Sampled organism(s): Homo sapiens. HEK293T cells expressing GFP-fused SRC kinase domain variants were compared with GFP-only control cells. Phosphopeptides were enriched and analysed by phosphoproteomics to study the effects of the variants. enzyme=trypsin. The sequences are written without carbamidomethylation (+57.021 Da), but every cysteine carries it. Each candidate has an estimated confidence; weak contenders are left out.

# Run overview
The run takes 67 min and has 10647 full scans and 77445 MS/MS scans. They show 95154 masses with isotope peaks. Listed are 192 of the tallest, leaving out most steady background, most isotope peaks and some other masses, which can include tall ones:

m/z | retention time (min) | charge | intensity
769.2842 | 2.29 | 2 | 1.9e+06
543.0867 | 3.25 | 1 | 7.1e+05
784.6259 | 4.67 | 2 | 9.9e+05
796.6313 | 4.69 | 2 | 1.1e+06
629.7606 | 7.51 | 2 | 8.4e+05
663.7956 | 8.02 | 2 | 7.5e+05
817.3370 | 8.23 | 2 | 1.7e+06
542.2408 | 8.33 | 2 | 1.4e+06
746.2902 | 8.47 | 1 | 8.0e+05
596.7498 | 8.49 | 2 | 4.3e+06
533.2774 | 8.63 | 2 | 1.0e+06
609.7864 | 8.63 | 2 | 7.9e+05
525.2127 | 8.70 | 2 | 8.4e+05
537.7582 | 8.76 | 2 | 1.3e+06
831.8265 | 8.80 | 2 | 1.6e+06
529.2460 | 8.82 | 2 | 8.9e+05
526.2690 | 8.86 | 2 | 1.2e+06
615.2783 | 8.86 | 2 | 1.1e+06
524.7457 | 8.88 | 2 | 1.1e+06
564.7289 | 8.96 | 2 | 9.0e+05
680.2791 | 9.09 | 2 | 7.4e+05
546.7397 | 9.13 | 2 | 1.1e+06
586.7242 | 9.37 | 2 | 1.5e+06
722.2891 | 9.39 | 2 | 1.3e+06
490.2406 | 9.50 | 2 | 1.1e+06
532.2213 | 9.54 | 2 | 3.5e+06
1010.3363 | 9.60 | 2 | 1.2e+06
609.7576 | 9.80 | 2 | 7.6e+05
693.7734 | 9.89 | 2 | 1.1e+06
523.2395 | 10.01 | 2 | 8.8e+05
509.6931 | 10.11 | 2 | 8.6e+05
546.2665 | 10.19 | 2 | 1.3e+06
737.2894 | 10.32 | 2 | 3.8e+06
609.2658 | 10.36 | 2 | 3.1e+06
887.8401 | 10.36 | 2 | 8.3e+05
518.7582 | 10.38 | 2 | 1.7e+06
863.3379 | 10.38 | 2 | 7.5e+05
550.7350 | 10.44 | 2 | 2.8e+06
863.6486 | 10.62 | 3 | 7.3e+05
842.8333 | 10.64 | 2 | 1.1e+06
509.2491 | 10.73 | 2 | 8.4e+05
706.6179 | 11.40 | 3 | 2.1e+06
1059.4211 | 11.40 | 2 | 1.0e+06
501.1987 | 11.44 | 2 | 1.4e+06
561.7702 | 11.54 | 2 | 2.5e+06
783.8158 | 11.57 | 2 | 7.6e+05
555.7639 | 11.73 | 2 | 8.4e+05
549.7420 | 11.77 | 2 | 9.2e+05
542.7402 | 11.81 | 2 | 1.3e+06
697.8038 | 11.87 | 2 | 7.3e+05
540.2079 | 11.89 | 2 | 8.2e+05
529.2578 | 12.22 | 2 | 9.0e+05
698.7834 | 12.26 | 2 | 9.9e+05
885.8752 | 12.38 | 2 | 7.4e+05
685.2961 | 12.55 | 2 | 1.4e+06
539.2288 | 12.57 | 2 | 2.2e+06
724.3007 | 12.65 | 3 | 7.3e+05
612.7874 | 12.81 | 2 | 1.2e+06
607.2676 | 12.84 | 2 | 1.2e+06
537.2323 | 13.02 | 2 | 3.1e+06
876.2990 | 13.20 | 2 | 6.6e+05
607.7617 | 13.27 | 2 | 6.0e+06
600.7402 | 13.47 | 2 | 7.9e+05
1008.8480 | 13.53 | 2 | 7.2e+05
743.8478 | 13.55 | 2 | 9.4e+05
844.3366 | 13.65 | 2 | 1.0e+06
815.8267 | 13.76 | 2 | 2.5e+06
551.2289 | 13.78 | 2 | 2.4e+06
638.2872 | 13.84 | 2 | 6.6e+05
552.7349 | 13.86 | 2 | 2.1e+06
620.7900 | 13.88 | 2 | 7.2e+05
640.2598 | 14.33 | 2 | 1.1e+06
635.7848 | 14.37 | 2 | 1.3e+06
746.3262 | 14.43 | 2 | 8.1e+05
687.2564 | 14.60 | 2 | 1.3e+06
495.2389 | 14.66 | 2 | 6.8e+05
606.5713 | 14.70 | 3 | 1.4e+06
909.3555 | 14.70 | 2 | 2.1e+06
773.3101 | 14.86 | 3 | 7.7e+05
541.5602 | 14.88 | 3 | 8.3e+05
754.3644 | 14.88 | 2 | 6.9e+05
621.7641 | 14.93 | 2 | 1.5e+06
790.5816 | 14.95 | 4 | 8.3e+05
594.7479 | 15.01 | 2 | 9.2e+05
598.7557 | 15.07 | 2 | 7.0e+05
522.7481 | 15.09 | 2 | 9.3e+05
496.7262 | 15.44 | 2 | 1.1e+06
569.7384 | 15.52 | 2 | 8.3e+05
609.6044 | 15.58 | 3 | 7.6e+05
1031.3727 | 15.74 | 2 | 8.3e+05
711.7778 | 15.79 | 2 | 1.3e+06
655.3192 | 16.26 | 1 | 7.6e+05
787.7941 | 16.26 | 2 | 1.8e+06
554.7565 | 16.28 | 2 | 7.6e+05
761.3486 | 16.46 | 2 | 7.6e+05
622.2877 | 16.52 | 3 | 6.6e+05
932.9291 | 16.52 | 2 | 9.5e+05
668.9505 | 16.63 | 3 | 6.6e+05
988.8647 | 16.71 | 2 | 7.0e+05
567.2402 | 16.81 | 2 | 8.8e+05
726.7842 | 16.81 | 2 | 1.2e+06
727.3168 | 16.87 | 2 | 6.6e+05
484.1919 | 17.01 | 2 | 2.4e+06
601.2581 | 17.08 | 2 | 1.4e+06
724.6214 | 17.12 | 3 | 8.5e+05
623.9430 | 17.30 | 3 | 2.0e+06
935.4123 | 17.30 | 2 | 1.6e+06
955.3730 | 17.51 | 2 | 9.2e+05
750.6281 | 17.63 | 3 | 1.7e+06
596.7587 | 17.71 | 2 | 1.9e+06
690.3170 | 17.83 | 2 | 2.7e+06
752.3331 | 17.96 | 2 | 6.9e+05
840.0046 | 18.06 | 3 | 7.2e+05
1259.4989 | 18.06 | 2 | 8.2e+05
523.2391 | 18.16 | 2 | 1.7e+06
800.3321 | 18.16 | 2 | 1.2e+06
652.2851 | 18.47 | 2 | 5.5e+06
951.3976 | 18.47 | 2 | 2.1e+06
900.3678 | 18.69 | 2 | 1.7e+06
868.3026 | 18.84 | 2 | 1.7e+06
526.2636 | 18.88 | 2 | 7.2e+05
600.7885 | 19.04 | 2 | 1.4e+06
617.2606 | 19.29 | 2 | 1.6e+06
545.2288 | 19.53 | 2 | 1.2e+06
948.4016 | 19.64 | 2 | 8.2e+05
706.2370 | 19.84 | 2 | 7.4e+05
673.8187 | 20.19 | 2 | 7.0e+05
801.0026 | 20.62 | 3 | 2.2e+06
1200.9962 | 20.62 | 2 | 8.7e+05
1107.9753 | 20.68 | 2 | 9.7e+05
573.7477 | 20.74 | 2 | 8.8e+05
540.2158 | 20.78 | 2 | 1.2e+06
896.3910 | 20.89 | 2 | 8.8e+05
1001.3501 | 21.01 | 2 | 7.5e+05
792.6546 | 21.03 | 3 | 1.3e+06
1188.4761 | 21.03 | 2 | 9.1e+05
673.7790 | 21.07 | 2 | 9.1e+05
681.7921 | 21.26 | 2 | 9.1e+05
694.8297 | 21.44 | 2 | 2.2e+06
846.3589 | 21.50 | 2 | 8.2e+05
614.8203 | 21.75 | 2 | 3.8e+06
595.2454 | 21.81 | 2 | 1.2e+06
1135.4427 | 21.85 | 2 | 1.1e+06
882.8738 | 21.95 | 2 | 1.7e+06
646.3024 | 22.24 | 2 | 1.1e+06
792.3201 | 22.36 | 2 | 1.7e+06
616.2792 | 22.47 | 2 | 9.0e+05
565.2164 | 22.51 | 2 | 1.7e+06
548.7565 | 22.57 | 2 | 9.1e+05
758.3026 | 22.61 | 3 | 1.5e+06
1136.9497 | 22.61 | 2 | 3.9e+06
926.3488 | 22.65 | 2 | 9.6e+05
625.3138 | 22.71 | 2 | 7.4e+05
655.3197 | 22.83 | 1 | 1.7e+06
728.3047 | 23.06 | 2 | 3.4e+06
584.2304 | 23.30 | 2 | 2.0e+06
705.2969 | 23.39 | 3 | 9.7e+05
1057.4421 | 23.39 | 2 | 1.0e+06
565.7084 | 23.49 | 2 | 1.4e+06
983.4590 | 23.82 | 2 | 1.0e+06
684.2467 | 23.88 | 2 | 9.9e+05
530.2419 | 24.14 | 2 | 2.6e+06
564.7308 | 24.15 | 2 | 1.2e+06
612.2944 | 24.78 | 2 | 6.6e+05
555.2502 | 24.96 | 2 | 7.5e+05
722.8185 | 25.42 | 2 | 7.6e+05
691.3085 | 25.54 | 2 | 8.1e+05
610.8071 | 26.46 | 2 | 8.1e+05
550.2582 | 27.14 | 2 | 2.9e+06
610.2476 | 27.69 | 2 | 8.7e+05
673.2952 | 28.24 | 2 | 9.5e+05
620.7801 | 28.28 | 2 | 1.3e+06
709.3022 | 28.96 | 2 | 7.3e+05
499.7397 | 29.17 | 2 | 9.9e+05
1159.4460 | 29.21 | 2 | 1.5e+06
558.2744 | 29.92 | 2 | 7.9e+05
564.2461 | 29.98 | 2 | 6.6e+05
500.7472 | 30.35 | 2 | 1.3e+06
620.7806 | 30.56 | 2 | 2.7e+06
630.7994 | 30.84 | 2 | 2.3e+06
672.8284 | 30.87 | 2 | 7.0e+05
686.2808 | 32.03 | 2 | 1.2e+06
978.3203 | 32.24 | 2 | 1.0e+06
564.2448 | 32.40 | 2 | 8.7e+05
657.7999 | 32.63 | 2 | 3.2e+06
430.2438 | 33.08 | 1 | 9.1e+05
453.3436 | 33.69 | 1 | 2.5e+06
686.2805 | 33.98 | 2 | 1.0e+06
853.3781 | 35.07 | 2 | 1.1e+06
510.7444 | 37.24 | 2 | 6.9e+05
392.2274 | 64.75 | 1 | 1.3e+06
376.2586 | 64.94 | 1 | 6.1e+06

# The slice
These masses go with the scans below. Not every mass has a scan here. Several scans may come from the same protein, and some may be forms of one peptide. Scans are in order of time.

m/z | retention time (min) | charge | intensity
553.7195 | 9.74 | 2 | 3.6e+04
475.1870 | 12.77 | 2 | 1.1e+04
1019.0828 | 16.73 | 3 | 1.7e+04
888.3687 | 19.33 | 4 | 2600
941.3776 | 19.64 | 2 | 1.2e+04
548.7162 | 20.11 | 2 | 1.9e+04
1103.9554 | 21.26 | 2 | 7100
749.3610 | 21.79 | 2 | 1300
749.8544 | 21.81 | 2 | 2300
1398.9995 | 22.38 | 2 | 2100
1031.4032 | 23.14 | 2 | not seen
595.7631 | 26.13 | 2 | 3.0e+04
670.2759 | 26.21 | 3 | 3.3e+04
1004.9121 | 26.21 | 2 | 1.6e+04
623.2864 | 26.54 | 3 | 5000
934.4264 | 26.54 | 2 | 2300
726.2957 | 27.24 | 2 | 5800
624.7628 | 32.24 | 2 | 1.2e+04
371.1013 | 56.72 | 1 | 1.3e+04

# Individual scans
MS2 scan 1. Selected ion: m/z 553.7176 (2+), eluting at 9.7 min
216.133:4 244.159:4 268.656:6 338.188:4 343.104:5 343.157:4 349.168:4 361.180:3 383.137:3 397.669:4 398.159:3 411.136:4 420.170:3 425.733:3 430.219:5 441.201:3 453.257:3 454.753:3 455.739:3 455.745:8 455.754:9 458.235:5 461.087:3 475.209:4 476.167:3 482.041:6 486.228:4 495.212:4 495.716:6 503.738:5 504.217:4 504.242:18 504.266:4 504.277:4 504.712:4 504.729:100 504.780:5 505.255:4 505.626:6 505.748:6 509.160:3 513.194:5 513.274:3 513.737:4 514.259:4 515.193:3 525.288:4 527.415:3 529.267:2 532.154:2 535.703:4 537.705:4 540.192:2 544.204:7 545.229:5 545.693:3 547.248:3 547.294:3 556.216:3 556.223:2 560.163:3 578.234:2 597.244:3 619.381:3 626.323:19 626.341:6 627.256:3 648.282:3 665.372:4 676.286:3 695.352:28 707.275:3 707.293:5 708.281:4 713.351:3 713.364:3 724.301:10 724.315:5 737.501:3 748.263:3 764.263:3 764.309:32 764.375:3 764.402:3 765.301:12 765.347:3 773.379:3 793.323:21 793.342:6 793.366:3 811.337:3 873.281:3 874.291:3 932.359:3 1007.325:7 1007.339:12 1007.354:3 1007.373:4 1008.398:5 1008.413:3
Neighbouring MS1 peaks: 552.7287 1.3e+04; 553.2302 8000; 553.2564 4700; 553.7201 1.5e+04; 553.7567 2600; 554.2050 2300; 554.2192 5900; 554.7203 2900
Call: S[Phospho]KSPAS[Phospho]VDR
Match probability: 55%
Other possibilities: SKS[Phospho]PAS[Phospho]VDR 45%
Localization is not certain.
Source protein: Serine/arginine-rich splicing factor 5 (SRSF5, Q13243)
Matched peaks under the best match: 556.22 (y_4), 627.26 (y_5), 724.30 (y_6), 811.34 (y_7), 383.14 (b_3), 458.24 (y_4-H3PO4), 529.27 (y_5-H3PO4), 626.32 (y_6-H3PO4), 707.28 (y_6-NH3), 713.36 (y_7-H3PO4), 793.32 (y_7-H2O), 453.26 (b_5-H3PO4), 504.73 (precursor-H3PO4^2)

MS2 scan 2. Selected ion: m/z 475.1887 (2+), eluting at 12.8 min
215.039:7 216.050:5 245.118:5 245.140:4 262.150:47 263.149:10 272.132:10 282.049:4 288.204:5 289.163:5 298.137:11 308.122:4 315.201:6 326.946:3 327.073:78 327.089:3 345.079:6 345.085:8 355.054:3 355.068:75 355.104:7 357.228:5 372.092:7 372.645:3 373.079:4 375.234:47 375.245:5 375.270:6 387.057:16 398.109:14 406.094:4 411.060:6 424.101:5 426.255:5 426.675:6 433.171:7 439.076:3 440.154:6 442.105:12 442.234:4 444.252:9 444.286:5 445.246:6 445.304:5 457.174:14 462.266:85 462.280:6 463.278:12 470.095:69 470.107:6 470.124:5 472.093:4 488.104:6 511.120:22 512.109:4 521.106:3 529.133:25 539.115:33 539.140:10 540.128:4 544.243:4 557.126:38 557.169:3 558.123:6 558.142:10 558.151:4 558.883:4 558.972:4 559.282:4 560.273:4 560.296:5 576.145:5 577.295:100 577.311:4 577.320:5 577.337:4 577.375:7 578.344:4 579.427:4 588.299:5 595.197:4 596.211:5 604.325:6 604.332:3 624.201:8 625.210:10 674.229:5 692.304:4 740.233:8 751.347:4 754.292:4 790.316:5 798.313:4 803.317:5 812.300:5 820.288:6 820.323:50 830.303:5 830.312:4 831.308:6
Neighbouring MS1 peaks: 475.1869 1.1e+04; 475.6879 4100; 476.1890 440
Call: EY[Phospho]DSISR
Match probability: 99%
Source protein: Alpha-soluble NSF attachment protein (NAPA, P54920)
Matched peaks: 262.15 (y_2), 375.23 (y_3), 462.27 (y_4), 577.30 (y_5), 820.32 (y_6), 373.08 (b_2), 488.10 (b_3), 357.23 (y_3-H2O), 444.25 (y_4-H2O), 445.25 (y_4-NH3), 559.28 (y_5-H2O), 560.27 (y_5-NH3), 355.07 (b_2-H2O), 470.10 (b_3-H2O), 557.13 (b_4-H2O), 345.09 (a_2)

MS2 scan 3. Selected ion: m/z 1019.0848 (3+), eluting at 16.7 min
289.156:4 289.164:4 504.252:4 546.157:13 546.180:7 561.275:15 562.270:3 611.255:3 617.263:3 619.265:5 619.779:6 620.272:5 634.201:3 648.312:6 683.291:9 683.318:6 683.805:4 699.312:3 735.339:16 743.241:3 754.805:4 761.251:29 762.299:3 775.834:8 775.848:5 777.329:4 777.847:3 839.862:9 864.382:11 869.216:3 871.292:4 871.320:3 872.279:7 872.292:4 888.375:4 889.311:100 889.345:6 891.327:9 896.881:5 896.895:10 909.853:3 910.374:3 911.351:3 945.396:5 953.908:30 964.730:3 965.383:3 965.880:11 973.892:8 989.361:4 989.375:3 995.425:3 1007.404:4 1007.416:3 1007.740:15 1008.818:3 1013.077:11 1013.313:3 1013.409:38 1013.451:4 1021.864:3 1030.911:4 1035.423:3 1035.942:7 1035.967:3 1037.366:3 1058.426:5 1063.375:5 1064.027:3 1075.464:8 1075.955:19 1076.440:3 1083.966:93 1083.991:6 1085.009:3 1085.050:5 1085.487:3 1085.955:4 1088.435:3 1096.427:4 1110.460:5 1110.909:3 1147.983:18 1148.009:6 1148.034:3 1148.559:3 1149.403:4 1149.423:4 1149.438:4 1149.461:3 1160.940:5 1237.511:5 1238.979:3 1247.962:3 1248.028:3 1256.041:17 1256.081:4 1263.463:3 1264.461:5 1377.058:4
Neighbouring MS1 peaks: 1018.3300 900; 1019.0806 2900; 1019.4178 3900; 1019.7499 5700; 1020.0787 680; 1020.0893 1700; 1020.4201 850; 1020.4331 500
Call: QSSY[Phospho]SQQPYNNQGQQQNMESSGSQGGR
Match probability: 99%
Source protein: TATA-binding protein-associated factor 2N (TAF15, Q92804)
Matched peaks: 289.16 (y_3), 504.25 (y_5), 561.28 (y_6), 648.31 (y_7), 735.34 (y_8), 864.38 (y_9), 995.43 (y_10), 1237.51 (y_12), 619.27 (y_12^2), 683.29 (y_13^2), 775.83 (y_15^2), 839.86 (y_16^2), 896.88 (y_17^2), 953.91 (y_18^2), 1035.42 (y_19^2), 1083.97 (y_20^2), 1147.98 (y_21^2), 1377.06 (y_24^2), 546.16 (b_4), 761.25 (b_6), 889.31 (b_7), 1149.42 (b_9), 1263.46 (b_10), 888.38 (y_17-NH3^2), 945.40 (y_18-NH3^2), 1075.46 (y_20-NH3^2), 743.24 (b_6-H2O), 871.29 (b_7-H2O), 872.28 (b_7-NH3), 1013.08 (precursor-H2O^3), 1013.41 (precursor-NH3^3), 872.29 (b_7-H2O M+1)

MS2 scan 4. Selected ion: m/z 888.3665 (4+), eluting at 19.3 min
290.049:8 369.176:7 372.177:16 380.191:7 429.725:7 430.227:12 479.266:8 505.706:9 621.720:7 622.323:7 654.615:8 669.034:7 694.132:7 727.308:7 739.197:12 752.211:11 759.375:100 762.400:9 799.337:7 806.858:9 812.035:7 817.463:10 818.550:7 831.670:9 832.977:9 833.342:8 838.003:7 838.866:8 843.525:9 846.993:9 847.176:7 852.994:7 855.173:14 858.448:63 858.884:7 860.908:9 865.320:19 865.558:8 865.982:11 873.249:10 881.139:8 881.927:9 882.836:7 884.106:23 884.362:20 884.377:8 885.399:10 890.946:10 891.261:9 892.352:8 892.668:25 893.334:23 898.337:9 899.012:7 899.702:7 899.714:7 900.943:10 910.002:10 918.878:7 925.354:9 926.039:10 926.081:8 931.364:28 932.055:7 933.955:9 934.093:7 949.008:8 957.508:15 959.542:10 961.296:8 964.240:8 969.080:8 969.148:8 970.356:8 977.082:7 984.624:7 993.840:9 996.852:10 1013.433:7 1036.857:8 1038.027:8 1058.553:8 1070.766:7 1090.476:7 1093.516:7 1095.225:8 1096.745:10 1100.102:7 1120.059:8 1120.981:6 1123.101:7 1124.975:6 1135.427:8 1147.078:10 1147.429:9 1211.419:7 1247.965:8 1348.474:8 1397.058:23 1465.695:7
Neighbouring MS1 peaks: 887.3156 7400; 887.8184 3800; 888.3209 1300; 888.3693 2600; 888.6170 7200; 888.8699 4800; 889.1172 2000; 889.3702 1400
Call: S[Phospho]S[Phospho]SQRSPS[Phospho]PGPNHTSNSSNASNATVVPQNSSAR
Match probability: 15%
Other possibilities: S[Phospho]S[Phospho]SQRS[Phospho]PSPGPNHTSNSSNASNATVVPQNSSAR 10%; S[Phospho]SSQRSPS[Phospho]PGPNHTSNS[Phospho]SNASNATVVPQNSSAR 5%
Localization is not certain.
Source protein: WW domain-containing adapter protein with coiled-coil (WAC, Q9BTA9), if the peptide is right
Matched peaks under the best match: 759.38 (y_7), 380.19 (y_7^2), 858.45 (y_8), 429.73 (y_8^2), 957.51 (y_9), 479.27 (y_9^2), 1058.55 (y_10), 622.32 (y_12^2), 1211.42 (b_22^2), 865.32 (b_24^3), 898.34 (b_25^3), 931.36 (b_26^3), 873.25 (b_7-NH3), 884.11 (precursor-NH3^4), 884.36 (precursor-NH3^4 M+1)

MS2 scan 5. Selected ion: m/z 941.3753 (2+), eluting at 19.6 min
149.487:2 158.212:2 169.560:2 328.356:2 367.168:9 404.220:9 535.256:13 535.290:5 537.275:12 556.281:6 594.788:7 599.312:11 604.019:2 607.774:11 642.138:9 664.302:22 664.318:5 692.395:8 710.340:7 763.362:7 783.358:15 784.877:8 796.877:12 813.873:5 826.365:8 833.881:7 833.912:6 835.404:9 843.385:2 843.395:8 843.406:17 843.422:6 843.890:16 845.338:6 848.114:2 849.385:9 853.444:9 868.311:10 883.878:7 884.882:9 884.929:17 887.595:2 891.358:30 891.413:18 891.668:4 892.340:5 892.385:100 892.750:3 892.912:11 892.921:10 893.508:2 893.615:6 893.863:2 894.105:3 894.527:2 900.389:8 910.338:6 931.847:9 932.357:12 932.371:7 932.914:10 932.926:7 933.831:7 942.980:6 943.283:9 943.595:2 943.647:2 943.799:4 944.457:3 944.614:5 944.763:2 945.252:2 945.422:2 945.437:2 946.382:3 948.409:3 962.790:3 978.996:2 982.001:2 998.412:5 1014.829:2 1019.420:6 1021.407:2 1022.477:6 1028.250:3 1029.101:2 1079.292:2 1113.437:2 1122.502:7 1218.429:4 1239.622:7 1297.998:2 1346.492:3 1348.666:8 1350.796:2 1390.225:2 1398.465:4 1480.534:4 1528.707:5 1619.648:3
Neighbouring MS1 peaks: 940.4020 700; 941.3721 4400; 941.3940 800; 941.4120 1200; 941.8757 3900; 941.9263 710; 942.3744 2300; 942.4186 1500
Call: RVVEDEGS[Phospho]S[Phospho]VEMEQK
Match probability: 99%
Source protein: Coiled-coil domain-containing protein 82 (CCDC82, Q8N4S0)
Matched peaks: 404.22 (y_3), 535.26 (y_4), 664.30 (y_5), 763.36 (y_6), 1398.47 (y_11), 599.31 (b_5), 1218.43 (b_10), 868.31 (b_14^2), 710.34 (b_6-H2O), 1021.41 (b_9-H3PO4), 892.39 (precursor-H3PO4^2), 932.37 (precursor-H2O^2)

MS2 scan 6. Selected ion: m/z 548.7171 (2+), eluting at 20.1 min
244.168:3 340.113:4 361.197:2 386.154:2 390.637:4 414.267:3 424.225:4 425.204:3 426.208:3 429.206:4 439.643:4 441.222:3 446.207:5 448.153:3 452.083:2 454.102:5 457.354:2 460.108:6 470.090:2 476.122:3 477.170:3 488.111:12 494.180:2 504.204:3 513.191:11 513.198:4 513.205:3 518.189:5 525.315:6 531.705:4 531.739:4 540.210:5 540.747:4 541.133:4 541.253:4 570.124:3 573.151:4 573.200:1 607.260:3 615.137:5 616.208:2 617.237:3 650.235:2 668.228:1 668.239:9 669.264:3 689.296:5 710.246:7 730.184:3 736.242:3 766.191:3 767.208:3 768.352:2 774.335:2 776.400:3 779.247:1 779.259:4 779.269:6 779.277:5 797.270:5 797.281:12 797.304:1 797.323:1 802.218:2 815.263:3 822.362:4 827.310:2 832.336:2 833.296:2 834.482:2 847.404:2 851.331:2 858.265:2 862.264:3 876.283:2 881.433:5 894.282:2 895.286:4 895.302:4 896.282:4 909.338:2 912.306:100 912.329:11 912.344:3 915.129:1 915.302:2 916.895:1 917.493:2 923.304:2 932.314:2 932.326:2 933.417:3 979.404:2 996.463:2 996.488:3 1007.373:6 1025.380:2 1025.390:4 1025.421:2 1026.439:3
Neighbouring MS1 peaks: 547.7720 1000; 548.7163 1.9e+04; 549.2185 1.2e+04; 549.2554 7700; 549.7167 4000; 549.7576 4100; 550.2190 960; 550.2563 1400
Call: ALDEY[Phospho]YDK
Match probability: 85%
Other possibilities: ALDEYY[Phospho]DK 15%
Localization is not certain.
Source protein: V-type proton ATPase catalytic subunit A (ATP6V1A, P38606)
Matched peaks under the best match: 425.20 (y_3), 668.23 (y_4), 797.27 (y_5), 912.31 (y_6), 1025.39 (y_7), 513.20 (y_7^2), 779.27 (y_5-H2O), 895.29 (y_6-NH3), 1007.37 (y_7-H2O), 932.31 (b_7-H2O), 488.11 (internal-DEY[Phospho])

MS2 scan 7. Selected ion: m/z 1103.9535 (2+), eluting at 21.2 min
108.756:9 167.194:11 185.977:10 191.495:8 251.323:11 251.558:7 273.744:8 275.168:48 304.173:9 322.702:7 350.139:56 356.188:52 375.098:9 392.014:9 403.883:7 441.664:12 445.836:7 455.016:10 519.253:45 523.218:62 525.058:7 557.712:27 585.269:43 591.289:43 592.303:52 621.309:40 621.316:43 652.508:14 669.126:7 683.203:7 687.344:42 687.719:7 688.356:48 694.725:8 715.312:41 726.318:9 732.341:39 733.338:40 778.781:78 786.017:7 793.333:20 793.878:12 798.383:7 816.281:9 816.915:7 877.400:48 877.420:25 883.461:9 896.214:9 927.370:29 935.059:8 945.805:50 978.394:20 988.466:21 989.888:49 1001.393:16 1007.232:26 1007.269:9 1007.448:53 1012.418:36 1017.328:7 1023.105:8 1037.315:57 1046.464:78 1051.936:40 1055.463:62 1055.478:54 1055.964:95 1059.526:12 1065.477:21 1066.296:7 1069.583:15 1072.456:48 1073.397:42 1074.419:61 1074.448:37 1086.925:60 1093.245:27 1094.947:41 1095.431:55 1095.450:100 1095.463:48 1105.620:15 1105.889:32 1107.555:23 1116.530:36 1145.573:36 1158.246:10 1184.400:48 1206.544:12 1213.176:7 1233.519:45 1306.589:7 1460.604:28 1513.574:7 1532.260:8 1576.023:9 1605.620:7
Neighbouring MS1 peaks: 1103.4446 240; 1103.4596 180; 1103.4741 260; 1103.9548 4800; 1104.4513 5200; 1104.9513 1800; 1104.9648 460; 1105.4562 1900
Call: NVAAYTEQEEADS[Phospho]QGCVQK
Match probability: 85%
Source protein: Golgin subfamily A member 4 (GOLGA4, Q13439)
Matched peaks: 275.17 (y_2), 591.29 (y_5), 1001.39 (y_8), 356.19 (b_4), 519.25 (b_5), 877.40 (b_8), 1206.54 (b_11), 1184.40 (y_10-NH3), 1094.95 (precursor-H2O^2), 1095.43 (precursor-NH3^2), 1095.45 (precursor-H2O^2 M+1)

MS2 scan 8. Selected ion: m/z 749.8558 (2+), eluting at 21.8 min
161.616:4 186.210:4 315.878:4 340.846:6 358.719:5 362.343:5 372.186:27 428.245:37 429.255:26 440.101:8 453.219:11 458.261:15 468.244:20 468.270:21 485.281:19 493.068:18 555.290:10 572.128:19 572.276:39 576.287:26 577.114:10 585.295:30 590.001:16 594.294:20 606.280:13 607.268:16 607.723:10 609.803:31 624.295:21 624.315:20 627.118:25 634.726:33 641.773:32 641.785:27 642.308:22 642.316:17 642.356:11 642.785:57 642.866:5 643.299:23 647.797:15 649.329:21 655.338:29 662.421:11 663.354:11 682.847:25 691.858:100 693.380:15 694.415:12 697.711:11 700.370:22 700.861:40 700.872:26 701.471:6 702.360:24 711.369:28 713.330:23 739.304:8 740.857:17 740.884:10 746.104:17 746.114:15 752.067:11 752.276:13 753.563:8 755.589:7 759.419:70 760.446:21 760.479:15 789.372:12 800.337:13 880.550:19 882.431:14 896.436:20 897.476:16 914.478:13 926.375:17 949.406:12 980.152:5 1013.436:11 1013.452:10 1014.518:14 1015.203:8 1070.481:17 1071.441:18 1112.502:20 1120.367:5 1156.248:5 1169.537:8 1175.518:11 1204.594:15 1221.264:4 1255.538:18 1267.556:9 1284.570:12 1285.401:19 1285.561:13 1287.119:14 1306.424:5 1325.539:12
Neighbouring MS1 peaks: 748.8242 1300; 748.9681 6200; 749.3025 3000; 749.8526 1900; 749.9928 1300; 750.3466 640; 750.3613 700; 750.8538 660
Call: unidentified

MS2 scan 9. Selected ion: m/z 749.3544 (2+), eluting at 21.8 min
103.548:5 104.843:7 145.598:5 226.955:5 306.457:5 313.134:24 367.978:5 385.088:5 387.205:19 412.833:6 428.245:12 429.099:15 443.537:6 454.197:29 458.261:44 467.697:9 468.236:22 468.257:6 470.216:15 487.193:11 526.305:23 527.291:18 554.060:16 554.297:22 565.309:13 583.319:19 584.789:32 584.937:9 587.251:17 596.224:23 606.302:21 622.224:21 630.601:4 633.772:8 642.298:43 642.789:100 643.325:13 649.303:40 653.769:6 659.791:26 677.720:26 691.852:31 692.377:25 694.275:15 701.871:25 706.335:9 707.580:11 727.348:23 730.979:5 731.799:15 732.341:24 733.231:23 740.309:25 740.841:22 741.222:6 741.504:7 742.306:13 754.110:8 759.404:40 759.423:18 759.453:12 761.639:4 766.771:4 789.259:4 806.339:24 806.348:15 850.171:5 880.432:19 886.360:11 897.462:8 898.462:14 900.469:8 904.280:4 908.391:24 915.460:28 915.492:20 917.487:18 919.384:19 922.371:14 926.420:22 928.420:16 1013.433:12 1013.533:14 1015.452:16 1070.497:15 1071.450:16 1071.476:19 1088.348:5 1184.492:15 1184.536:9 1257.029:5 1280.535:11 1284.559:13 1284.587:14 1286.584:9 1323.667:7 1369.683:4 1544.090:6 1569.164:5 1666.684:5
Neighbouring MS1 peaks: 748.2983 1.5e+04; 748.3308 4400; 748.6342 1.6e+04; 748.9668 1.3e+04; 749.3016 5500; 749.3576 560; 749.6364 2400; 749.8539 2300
Call: no reliable match

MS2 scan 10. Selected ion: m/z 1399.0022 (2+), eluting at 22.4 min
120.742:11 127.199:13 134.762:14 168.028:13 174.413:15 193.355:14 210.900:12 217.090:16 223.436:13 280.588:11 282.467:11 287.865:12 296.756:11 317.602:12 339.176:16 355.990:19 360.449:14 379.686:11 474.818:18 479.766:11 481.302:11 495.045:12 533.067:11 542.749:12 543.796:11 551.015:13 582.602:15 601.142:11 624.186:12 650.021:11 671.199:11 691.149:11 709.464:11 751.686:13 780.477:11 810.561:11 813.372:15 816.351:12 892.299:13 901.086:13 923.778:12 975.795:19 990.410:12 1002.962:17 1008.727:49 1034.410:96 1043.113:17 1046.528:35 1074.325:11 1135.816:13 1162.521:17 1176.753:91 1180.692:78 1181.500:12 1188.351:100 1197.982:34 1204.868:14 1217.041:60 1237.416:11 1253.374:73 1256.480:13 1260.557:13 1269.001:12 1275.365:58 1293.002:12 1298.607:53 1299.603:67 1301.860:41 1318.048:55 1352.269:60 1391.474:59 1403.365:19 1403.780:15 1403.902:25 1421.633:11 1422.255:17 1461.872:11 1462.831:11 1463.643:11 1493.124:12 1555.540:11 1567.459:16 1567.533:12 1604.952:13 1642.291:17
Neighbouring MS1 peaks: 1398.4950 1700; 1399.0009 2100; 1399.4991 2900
Call: unidentified

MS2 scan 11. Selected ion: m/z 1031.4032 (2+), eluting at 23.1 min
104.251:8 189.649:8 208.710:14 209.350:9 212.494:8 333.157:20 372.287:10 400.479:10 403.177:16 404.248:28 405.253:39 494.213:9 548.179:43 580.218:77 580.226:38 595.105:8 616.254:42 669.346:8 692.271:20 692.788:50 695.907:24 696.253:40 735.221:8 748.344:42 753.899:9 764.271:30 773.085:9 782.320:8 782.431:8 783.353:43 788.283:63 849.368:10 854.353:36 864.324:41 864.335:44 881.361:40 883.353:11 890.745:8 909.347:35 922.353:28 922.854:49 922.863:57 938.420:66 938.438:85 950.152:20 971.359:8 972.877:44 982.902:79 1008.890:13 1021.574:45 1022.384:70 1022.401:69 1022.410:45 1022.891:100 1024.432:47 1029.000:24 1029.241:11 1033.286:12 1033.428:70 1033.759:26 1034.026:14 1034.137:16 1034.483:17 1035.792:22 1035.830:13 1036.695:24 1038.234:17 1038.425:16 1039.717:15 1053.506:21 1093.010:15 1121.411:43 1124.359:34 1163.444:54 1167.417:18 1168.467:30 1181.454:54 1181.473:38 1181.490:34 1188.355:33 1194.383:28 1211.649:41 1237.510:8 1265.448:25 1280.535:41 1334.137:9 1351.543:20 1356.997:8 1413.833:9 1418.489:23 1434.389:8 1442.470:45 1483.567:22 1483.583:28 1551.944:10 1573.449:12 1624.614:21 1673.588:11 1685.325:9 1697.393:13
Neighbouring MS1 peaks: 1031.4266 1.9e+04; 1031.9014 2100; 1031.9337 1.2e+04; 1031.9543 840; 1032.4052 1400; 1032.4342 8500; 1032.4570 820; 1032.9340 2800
Call: FANSCDSVY[Phospho]SACTDGTVK
Match probability: 90%
Source protein: WD repeat-containing protein 89 (WDR89, Q96FK6)
Matched peaks: 404.25 (y_4), 938.42 (y_9), 1181.45 (y_10), 1280.54 (y_11), 922.35 (y_16^2), 333.16 (b_3), 580.22 (b_5), 881.36 (b_8), 1124.36 (b_9), 1442.47 (b_12), 1163.44 (y_10-H2O), 1624.61 (y_14-H2O), 764.27 (b_7-H2O), 864.32 (b_8-NH3), 1194.38 (b_10-NH3), 1022.40 (precursor-H2O^2), 1022.89 (precursor-NH3^2), 922.85 (y_16^2 M+1), 922.86 (y_16^2 M+1)

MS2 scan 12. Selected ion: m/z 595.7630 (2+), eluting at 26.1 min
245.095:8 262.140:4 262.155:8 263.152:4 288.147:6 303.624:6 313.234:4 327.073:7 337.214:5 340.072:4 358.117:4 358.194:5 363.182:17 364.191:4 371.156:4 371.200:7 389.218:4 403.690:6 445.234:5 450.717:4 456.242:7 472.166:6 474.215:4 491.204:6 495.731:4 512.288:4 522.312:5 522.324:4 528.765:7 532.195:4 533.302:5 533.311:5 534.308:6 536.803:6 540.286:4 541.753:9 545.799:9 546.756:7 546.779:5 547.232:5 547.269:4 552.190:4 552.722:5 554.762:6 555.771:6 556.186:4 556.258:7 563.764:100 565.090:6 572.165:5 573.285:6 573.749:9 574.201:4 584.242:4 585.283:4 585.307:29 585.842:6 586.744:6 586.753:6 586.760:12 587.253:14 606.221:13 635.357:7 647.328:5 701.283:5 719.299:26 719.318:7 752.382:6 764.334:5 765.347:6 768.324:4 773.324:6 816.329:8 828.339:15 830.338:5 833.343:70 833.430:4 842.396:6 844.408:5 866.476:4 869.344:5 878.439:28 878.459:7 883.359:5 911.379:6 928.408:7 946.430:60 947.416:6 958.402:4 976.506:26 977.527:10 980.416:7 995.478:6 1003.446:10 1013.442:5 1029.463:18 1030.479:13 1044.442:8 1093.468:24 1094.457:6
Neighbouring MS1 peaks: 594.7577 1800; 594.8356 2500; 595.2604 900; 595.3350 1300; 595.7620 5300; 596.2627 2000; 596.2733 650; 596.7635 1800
Call: PM[Oxidation]INLY[Phospho]TDK
Match probability: 99%
Source protein: TATA-binding protein-associated factor 2N (TAF15, Q92804)
Matched peaks: 262.14 (y_2), 363.18 (y_3), 606.22 (y_4), 719.30 (y_5), 833.34 (y_6), 946.43 (y_7), 1093.47 (y_8), 547.23 (y_8^2), 245.10 (b_2), 585.31 (b_5), 828.34 (b_6), 701.28 (y_5-H2O), 816.33 (y_6-NH3), 928.41 (y_7-H2O), 1029.46 (y_8-CH4SO), 764.33 (b_6-CH4SO), 911.38 (b_7-H2O), 980.42 (b_8-CH4SO), 546.78 (precursor-H3PO4^2), 563.76 (precursor-CH4SO^2), 586.75 (precursor-H2O^2), 587.25 (precursor-NH3^2)

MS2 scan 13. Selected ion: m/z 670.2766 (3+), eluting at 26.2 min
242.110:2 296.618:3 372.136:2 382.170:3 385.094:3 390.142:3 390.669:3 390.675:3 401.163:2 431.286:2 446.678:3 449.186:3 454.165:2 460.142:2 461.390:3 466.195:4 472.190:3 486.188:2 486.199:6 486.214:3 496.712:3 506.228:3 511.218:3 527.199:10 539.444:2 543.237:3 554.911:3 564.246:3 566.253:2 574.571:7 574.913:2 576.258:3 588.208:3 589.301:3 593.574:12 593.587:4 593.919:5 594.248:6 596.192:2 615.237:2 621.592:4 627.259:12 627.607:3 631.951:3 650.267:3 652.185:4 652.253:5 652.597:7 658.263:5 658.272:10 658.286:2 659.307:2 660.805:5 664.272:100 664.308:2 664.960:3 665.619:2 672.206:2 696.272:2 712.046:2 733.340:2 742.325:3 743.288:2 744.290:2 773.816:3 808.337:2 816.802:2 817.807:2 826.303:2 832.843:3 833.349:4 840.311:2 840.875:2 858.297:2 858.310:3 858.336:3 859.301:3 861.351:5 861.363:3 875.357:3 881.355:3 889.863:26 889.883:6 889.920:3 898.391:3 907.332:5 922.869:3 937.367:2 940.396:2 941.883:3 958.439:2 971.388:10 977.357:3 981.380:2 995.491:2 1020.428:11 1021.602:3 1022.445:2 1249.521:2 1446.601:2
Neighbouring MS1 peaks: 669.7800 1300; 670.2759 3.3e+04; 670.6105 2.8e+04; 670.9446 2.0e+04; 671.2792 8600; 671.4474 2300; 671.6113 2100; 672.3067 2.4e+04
Call: ETGGTY[Phospho]HVILDESHY[Phospho]K
Match probability: 90%
Other possibilities: ETGGT[Phospho]YHVILDESHY[Phospho]K 5%
Localization is not certain.
Source protein: General transcription factor IIH subunit 2-like protein (GTF2H2C, Q6P1K8) (or a close relative)
Matched peaks under the best match: 390.14 (y_2), 527.20 (y_3), 743.29 (y_5), 372.14 (y_5^2), 858.30 (y_6), 971.39 (y_7), 486.20 (y_7^2), 660.81 (y_10^2), 832.84 (y_12^2), 861.35 (y_13^2), 574.57 (y_13^3), 889.86 (y_14^2), 593.57 (y_14^3), 940.40 (y_15^2), 627.26 (y_15^3), 576.26 (b_10^2), 773.82 (y_11-NH3^2), 881.36 (y_14-NH3^2), 907.33 (b_8-H2O), 454.17 (b_8-H2O^2), 1020.43 (b_9-H2O), 664.27 (precursor-H2O^3), 833.35 (y_12^2 M+1)

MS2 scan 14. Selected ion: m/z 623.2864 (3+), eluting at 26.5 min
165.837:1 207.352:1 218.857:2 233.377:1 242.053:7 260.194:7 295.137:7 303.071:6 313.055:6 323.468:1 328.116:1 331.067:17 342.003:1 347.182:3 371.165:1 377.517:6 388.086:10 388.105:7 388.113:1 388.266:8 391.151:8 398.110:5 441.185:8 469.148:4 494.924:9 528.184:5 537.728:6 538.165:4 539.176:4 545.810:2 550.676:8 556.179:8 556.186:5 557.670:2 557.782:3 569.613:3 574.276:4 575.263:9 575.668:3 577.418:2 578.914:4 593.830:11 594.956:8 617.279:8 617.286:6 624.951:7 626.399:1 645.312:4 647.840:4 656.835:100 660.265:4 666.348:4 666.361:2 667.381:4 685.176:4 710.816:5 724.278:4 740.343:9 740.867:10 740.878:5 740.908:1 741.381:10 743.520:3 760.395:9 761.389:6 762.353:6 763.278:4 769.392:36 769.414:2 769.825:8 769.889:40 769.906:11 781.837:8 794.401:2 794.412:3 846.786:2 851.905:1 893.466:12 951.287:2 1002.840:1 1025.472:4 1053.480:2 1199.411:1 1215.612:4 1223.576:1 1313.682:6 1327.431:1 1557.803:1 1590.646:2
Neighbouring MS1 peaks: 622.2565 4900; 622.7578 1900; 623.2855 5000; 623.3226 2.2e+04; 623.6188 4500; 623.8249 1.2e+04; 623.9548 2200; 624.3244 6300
Call: SY[Phospho]GPAPGAGHVQDYGALK
Match probability: 90%
Source protein: Isoform 2 of Aminoacyl tRNA synthase complex-interacting multifunctional protein 2 (AIMP2, Q13155-2)
Matched peaks: 260.19 (y_2), 666.35 (y_6), 794.40 (y_7), 893.47 (y_8), 1215.61 (y_12), 656.84 (y_13^2), 740.88 (y_15^2), 769.39 (y_16^2), 331.07 (b_2), 388.09 (b_3), 556.18 (b_5), 537.73 (b_11^2), 647.84 (y_13-H2O^2), 760.40 (y_16-H2O^2), 313.06 (b_2-H2O), 538.17 (b_5-H2O), 763.28 (b_8-H2O), 1590.65 (b_16-H2O), 303.07 (a_2), 528.18 (a_5), 617.28 (precursor-H2O^3), 398.11 (internal-Y[Phospho]GP), 469.15 (internal-Y[Phospho]GPA), 769.89 (y_16^2 M+1)

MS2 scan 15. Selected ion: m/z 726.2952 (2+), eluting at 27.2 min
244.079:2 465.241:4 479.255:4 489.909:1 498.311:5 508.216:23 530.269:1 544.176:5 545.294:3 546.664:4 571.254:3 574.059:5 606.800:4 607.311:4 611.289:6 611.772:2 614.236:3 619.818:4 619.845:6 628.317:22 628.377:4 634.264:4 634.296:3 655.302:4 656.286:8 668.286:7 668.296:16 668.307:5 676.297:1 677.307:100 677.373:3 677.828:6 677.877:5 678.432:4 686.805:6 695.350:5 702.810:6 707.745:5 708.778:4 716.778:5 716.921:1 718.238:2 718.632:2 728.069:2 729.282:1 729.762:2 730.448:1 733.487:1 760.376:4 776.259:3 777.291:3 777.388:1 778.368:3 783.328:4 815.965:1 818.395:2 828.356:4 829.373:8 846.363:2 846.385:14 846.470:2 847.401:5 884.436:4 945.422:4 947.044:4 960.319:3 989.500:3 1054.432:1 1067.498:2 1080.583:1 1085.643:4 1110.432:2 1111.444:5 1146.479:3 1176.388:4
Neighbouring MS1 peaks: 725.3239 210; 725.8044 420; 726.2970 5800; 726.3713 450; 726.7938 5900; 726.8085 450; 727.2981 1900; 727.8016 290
Call: RGPSFMTS[Phospho]PS[Phospho]PK
Match probability: 80%
Other possibilities: RGPSFMT[Phospho]SPS[Phospho]PK 10%
Localization is not certain.
Source protein: Claspin (CLSPN, Q9HAW4)
Matched peaks under the best match: 508.22 (y_4), 776.26 (y_6), 545.29 (b_5), 846.39 (b_8-H3PO4), 1110.43 (b_10-H3PO4), 677.31 (precursor-H3PO4^2)

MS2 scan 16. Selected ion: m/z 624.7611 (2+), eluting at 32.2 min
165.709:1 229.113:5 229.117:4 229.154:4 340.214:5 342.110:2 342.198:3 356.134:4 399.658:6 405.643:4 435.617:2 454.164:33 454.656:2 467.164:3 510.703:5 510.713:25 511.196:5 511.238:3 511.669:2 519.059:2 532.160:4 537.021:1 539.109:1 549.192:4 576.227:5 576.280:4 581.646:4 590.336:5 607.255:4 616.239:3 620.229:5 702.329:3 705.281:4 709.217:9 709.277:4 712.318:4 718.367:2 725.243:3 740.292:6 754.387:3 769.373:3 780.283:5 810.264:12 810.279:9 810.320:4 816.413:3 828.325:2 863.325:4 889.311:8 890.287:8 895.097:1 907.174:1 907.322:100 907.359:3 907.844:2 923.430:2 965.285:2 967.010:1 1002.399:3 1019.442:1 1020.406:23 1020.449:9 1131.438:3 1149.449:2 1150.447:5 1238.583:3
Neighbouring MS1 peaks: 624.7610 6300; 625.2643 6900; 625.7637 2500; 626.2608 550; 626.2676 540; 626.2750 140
Call: VELPTCMY[Phospho]R
Match probability: 99%
Source protein: Isoform 2 of Aminoacyl tRNA synthase complex-interacting multifunctional protein 2 (AIMP2, Q13155-2) (or a close relative)
Matched peaks: 549.19 (y_3), 709.22 (y_4), 810.26 (y_5), 405.64 (y_5^2), 907.32 (y_6), 454.16 (y_6^2), 1020.41 (y_7), 510.70 (y_7^2), 1149.45 (y_8), 229.12 (b_2), 342.20 (b_3), 532.16 (y_3-NH3), 889.31 (y_6-H2O), 890.29 (y_6-NH3), 1002.40 (y_7-H2O), 1131.44 (y_8-H2O), 616.24 (precursor-NH3^2)

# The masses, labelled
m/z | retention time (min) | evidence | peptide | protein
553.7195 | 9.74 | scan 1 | S[Phospho]KSPAS[Phospho]VDR (site uncertain) | SRSF5
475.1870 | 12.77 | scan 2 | EY[Phospho]DSISR | NAPA
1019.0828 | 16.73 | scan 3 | QSSY[Phospho]SQQPYNNQGQQQNMESSGSQGGR | TAF15
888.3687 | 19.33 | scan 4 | S[Phospho]S[Phospho]SQRSPS[Phospho]PGPNHTSNSSNASNATVVPQNSSAR (only a guess) | WAC, if the peptide is right
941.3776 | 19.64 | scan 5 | RVVEDEGS[Phospho]S[Phospho]VEMEQK | CCDC82
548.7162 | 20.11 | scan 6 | ALDEY[Phospho]YDK (site uncertain) | ATP6V1A
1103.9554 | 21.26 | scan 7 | NVAAYTEQEEADS[Phospho]QGCVQK | GOLGA4
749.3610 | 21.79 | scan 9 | not assigned | -
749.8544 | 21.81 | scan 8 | not assigned | -
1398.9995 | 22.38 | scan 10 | not assigned | -
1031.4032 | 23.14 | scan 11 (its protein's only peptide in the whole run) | FANSCDSVY[Phospho]SACTDGTVK | WDR89 (rests on one peptide)
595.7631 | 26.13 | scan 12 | PM[Oxidation]INLY[Phospho]TDK | TAF15
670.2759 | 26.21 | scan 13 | ETGGTY[Phospho]HVILDESHY[Phospho]K (site uncertain) | GTF2H2C (or a close relative)
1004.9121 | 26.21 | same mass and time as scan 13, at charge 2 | ETGGTY[Phospho]HVILDESHY[Phospho]K (site uncertain) | GTF2H2C (or a close relative)
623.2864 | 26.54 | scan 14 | SY[Phospho]GPAPGAGHVQDYGALK | AIMP2
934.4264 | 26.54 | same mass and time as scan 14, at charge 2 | SY[Phospho]GPAPGAGHVQDYGALK | AIMP2
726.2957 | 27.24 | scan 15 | RGPSFMTS[Phospho]PS[Phospho]PK (site uncertain) | CLSPN
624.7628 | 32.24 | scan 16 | VELPTCMY[Phospho]R | AIMP2 (or a close relative)
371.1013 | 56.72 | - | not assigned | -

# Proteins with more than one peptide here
- Scans 3 and 12: 2 peptides of TATA-binding protein-associated factor 2N (TAF15, Q92804). These scans cover residues 75-101 and 269-277 of its 592 residues.
- Scans 14 and 16: 2 peptides of Isoform 2 of Aminoacyl tRNA synthase complex-interacting multifunctional protein 2 (AIMP2, Q13155-2). These scans cover residues 18-26 and 34-51 of its 251 residues. 1 of the peptides could also come from a close relative.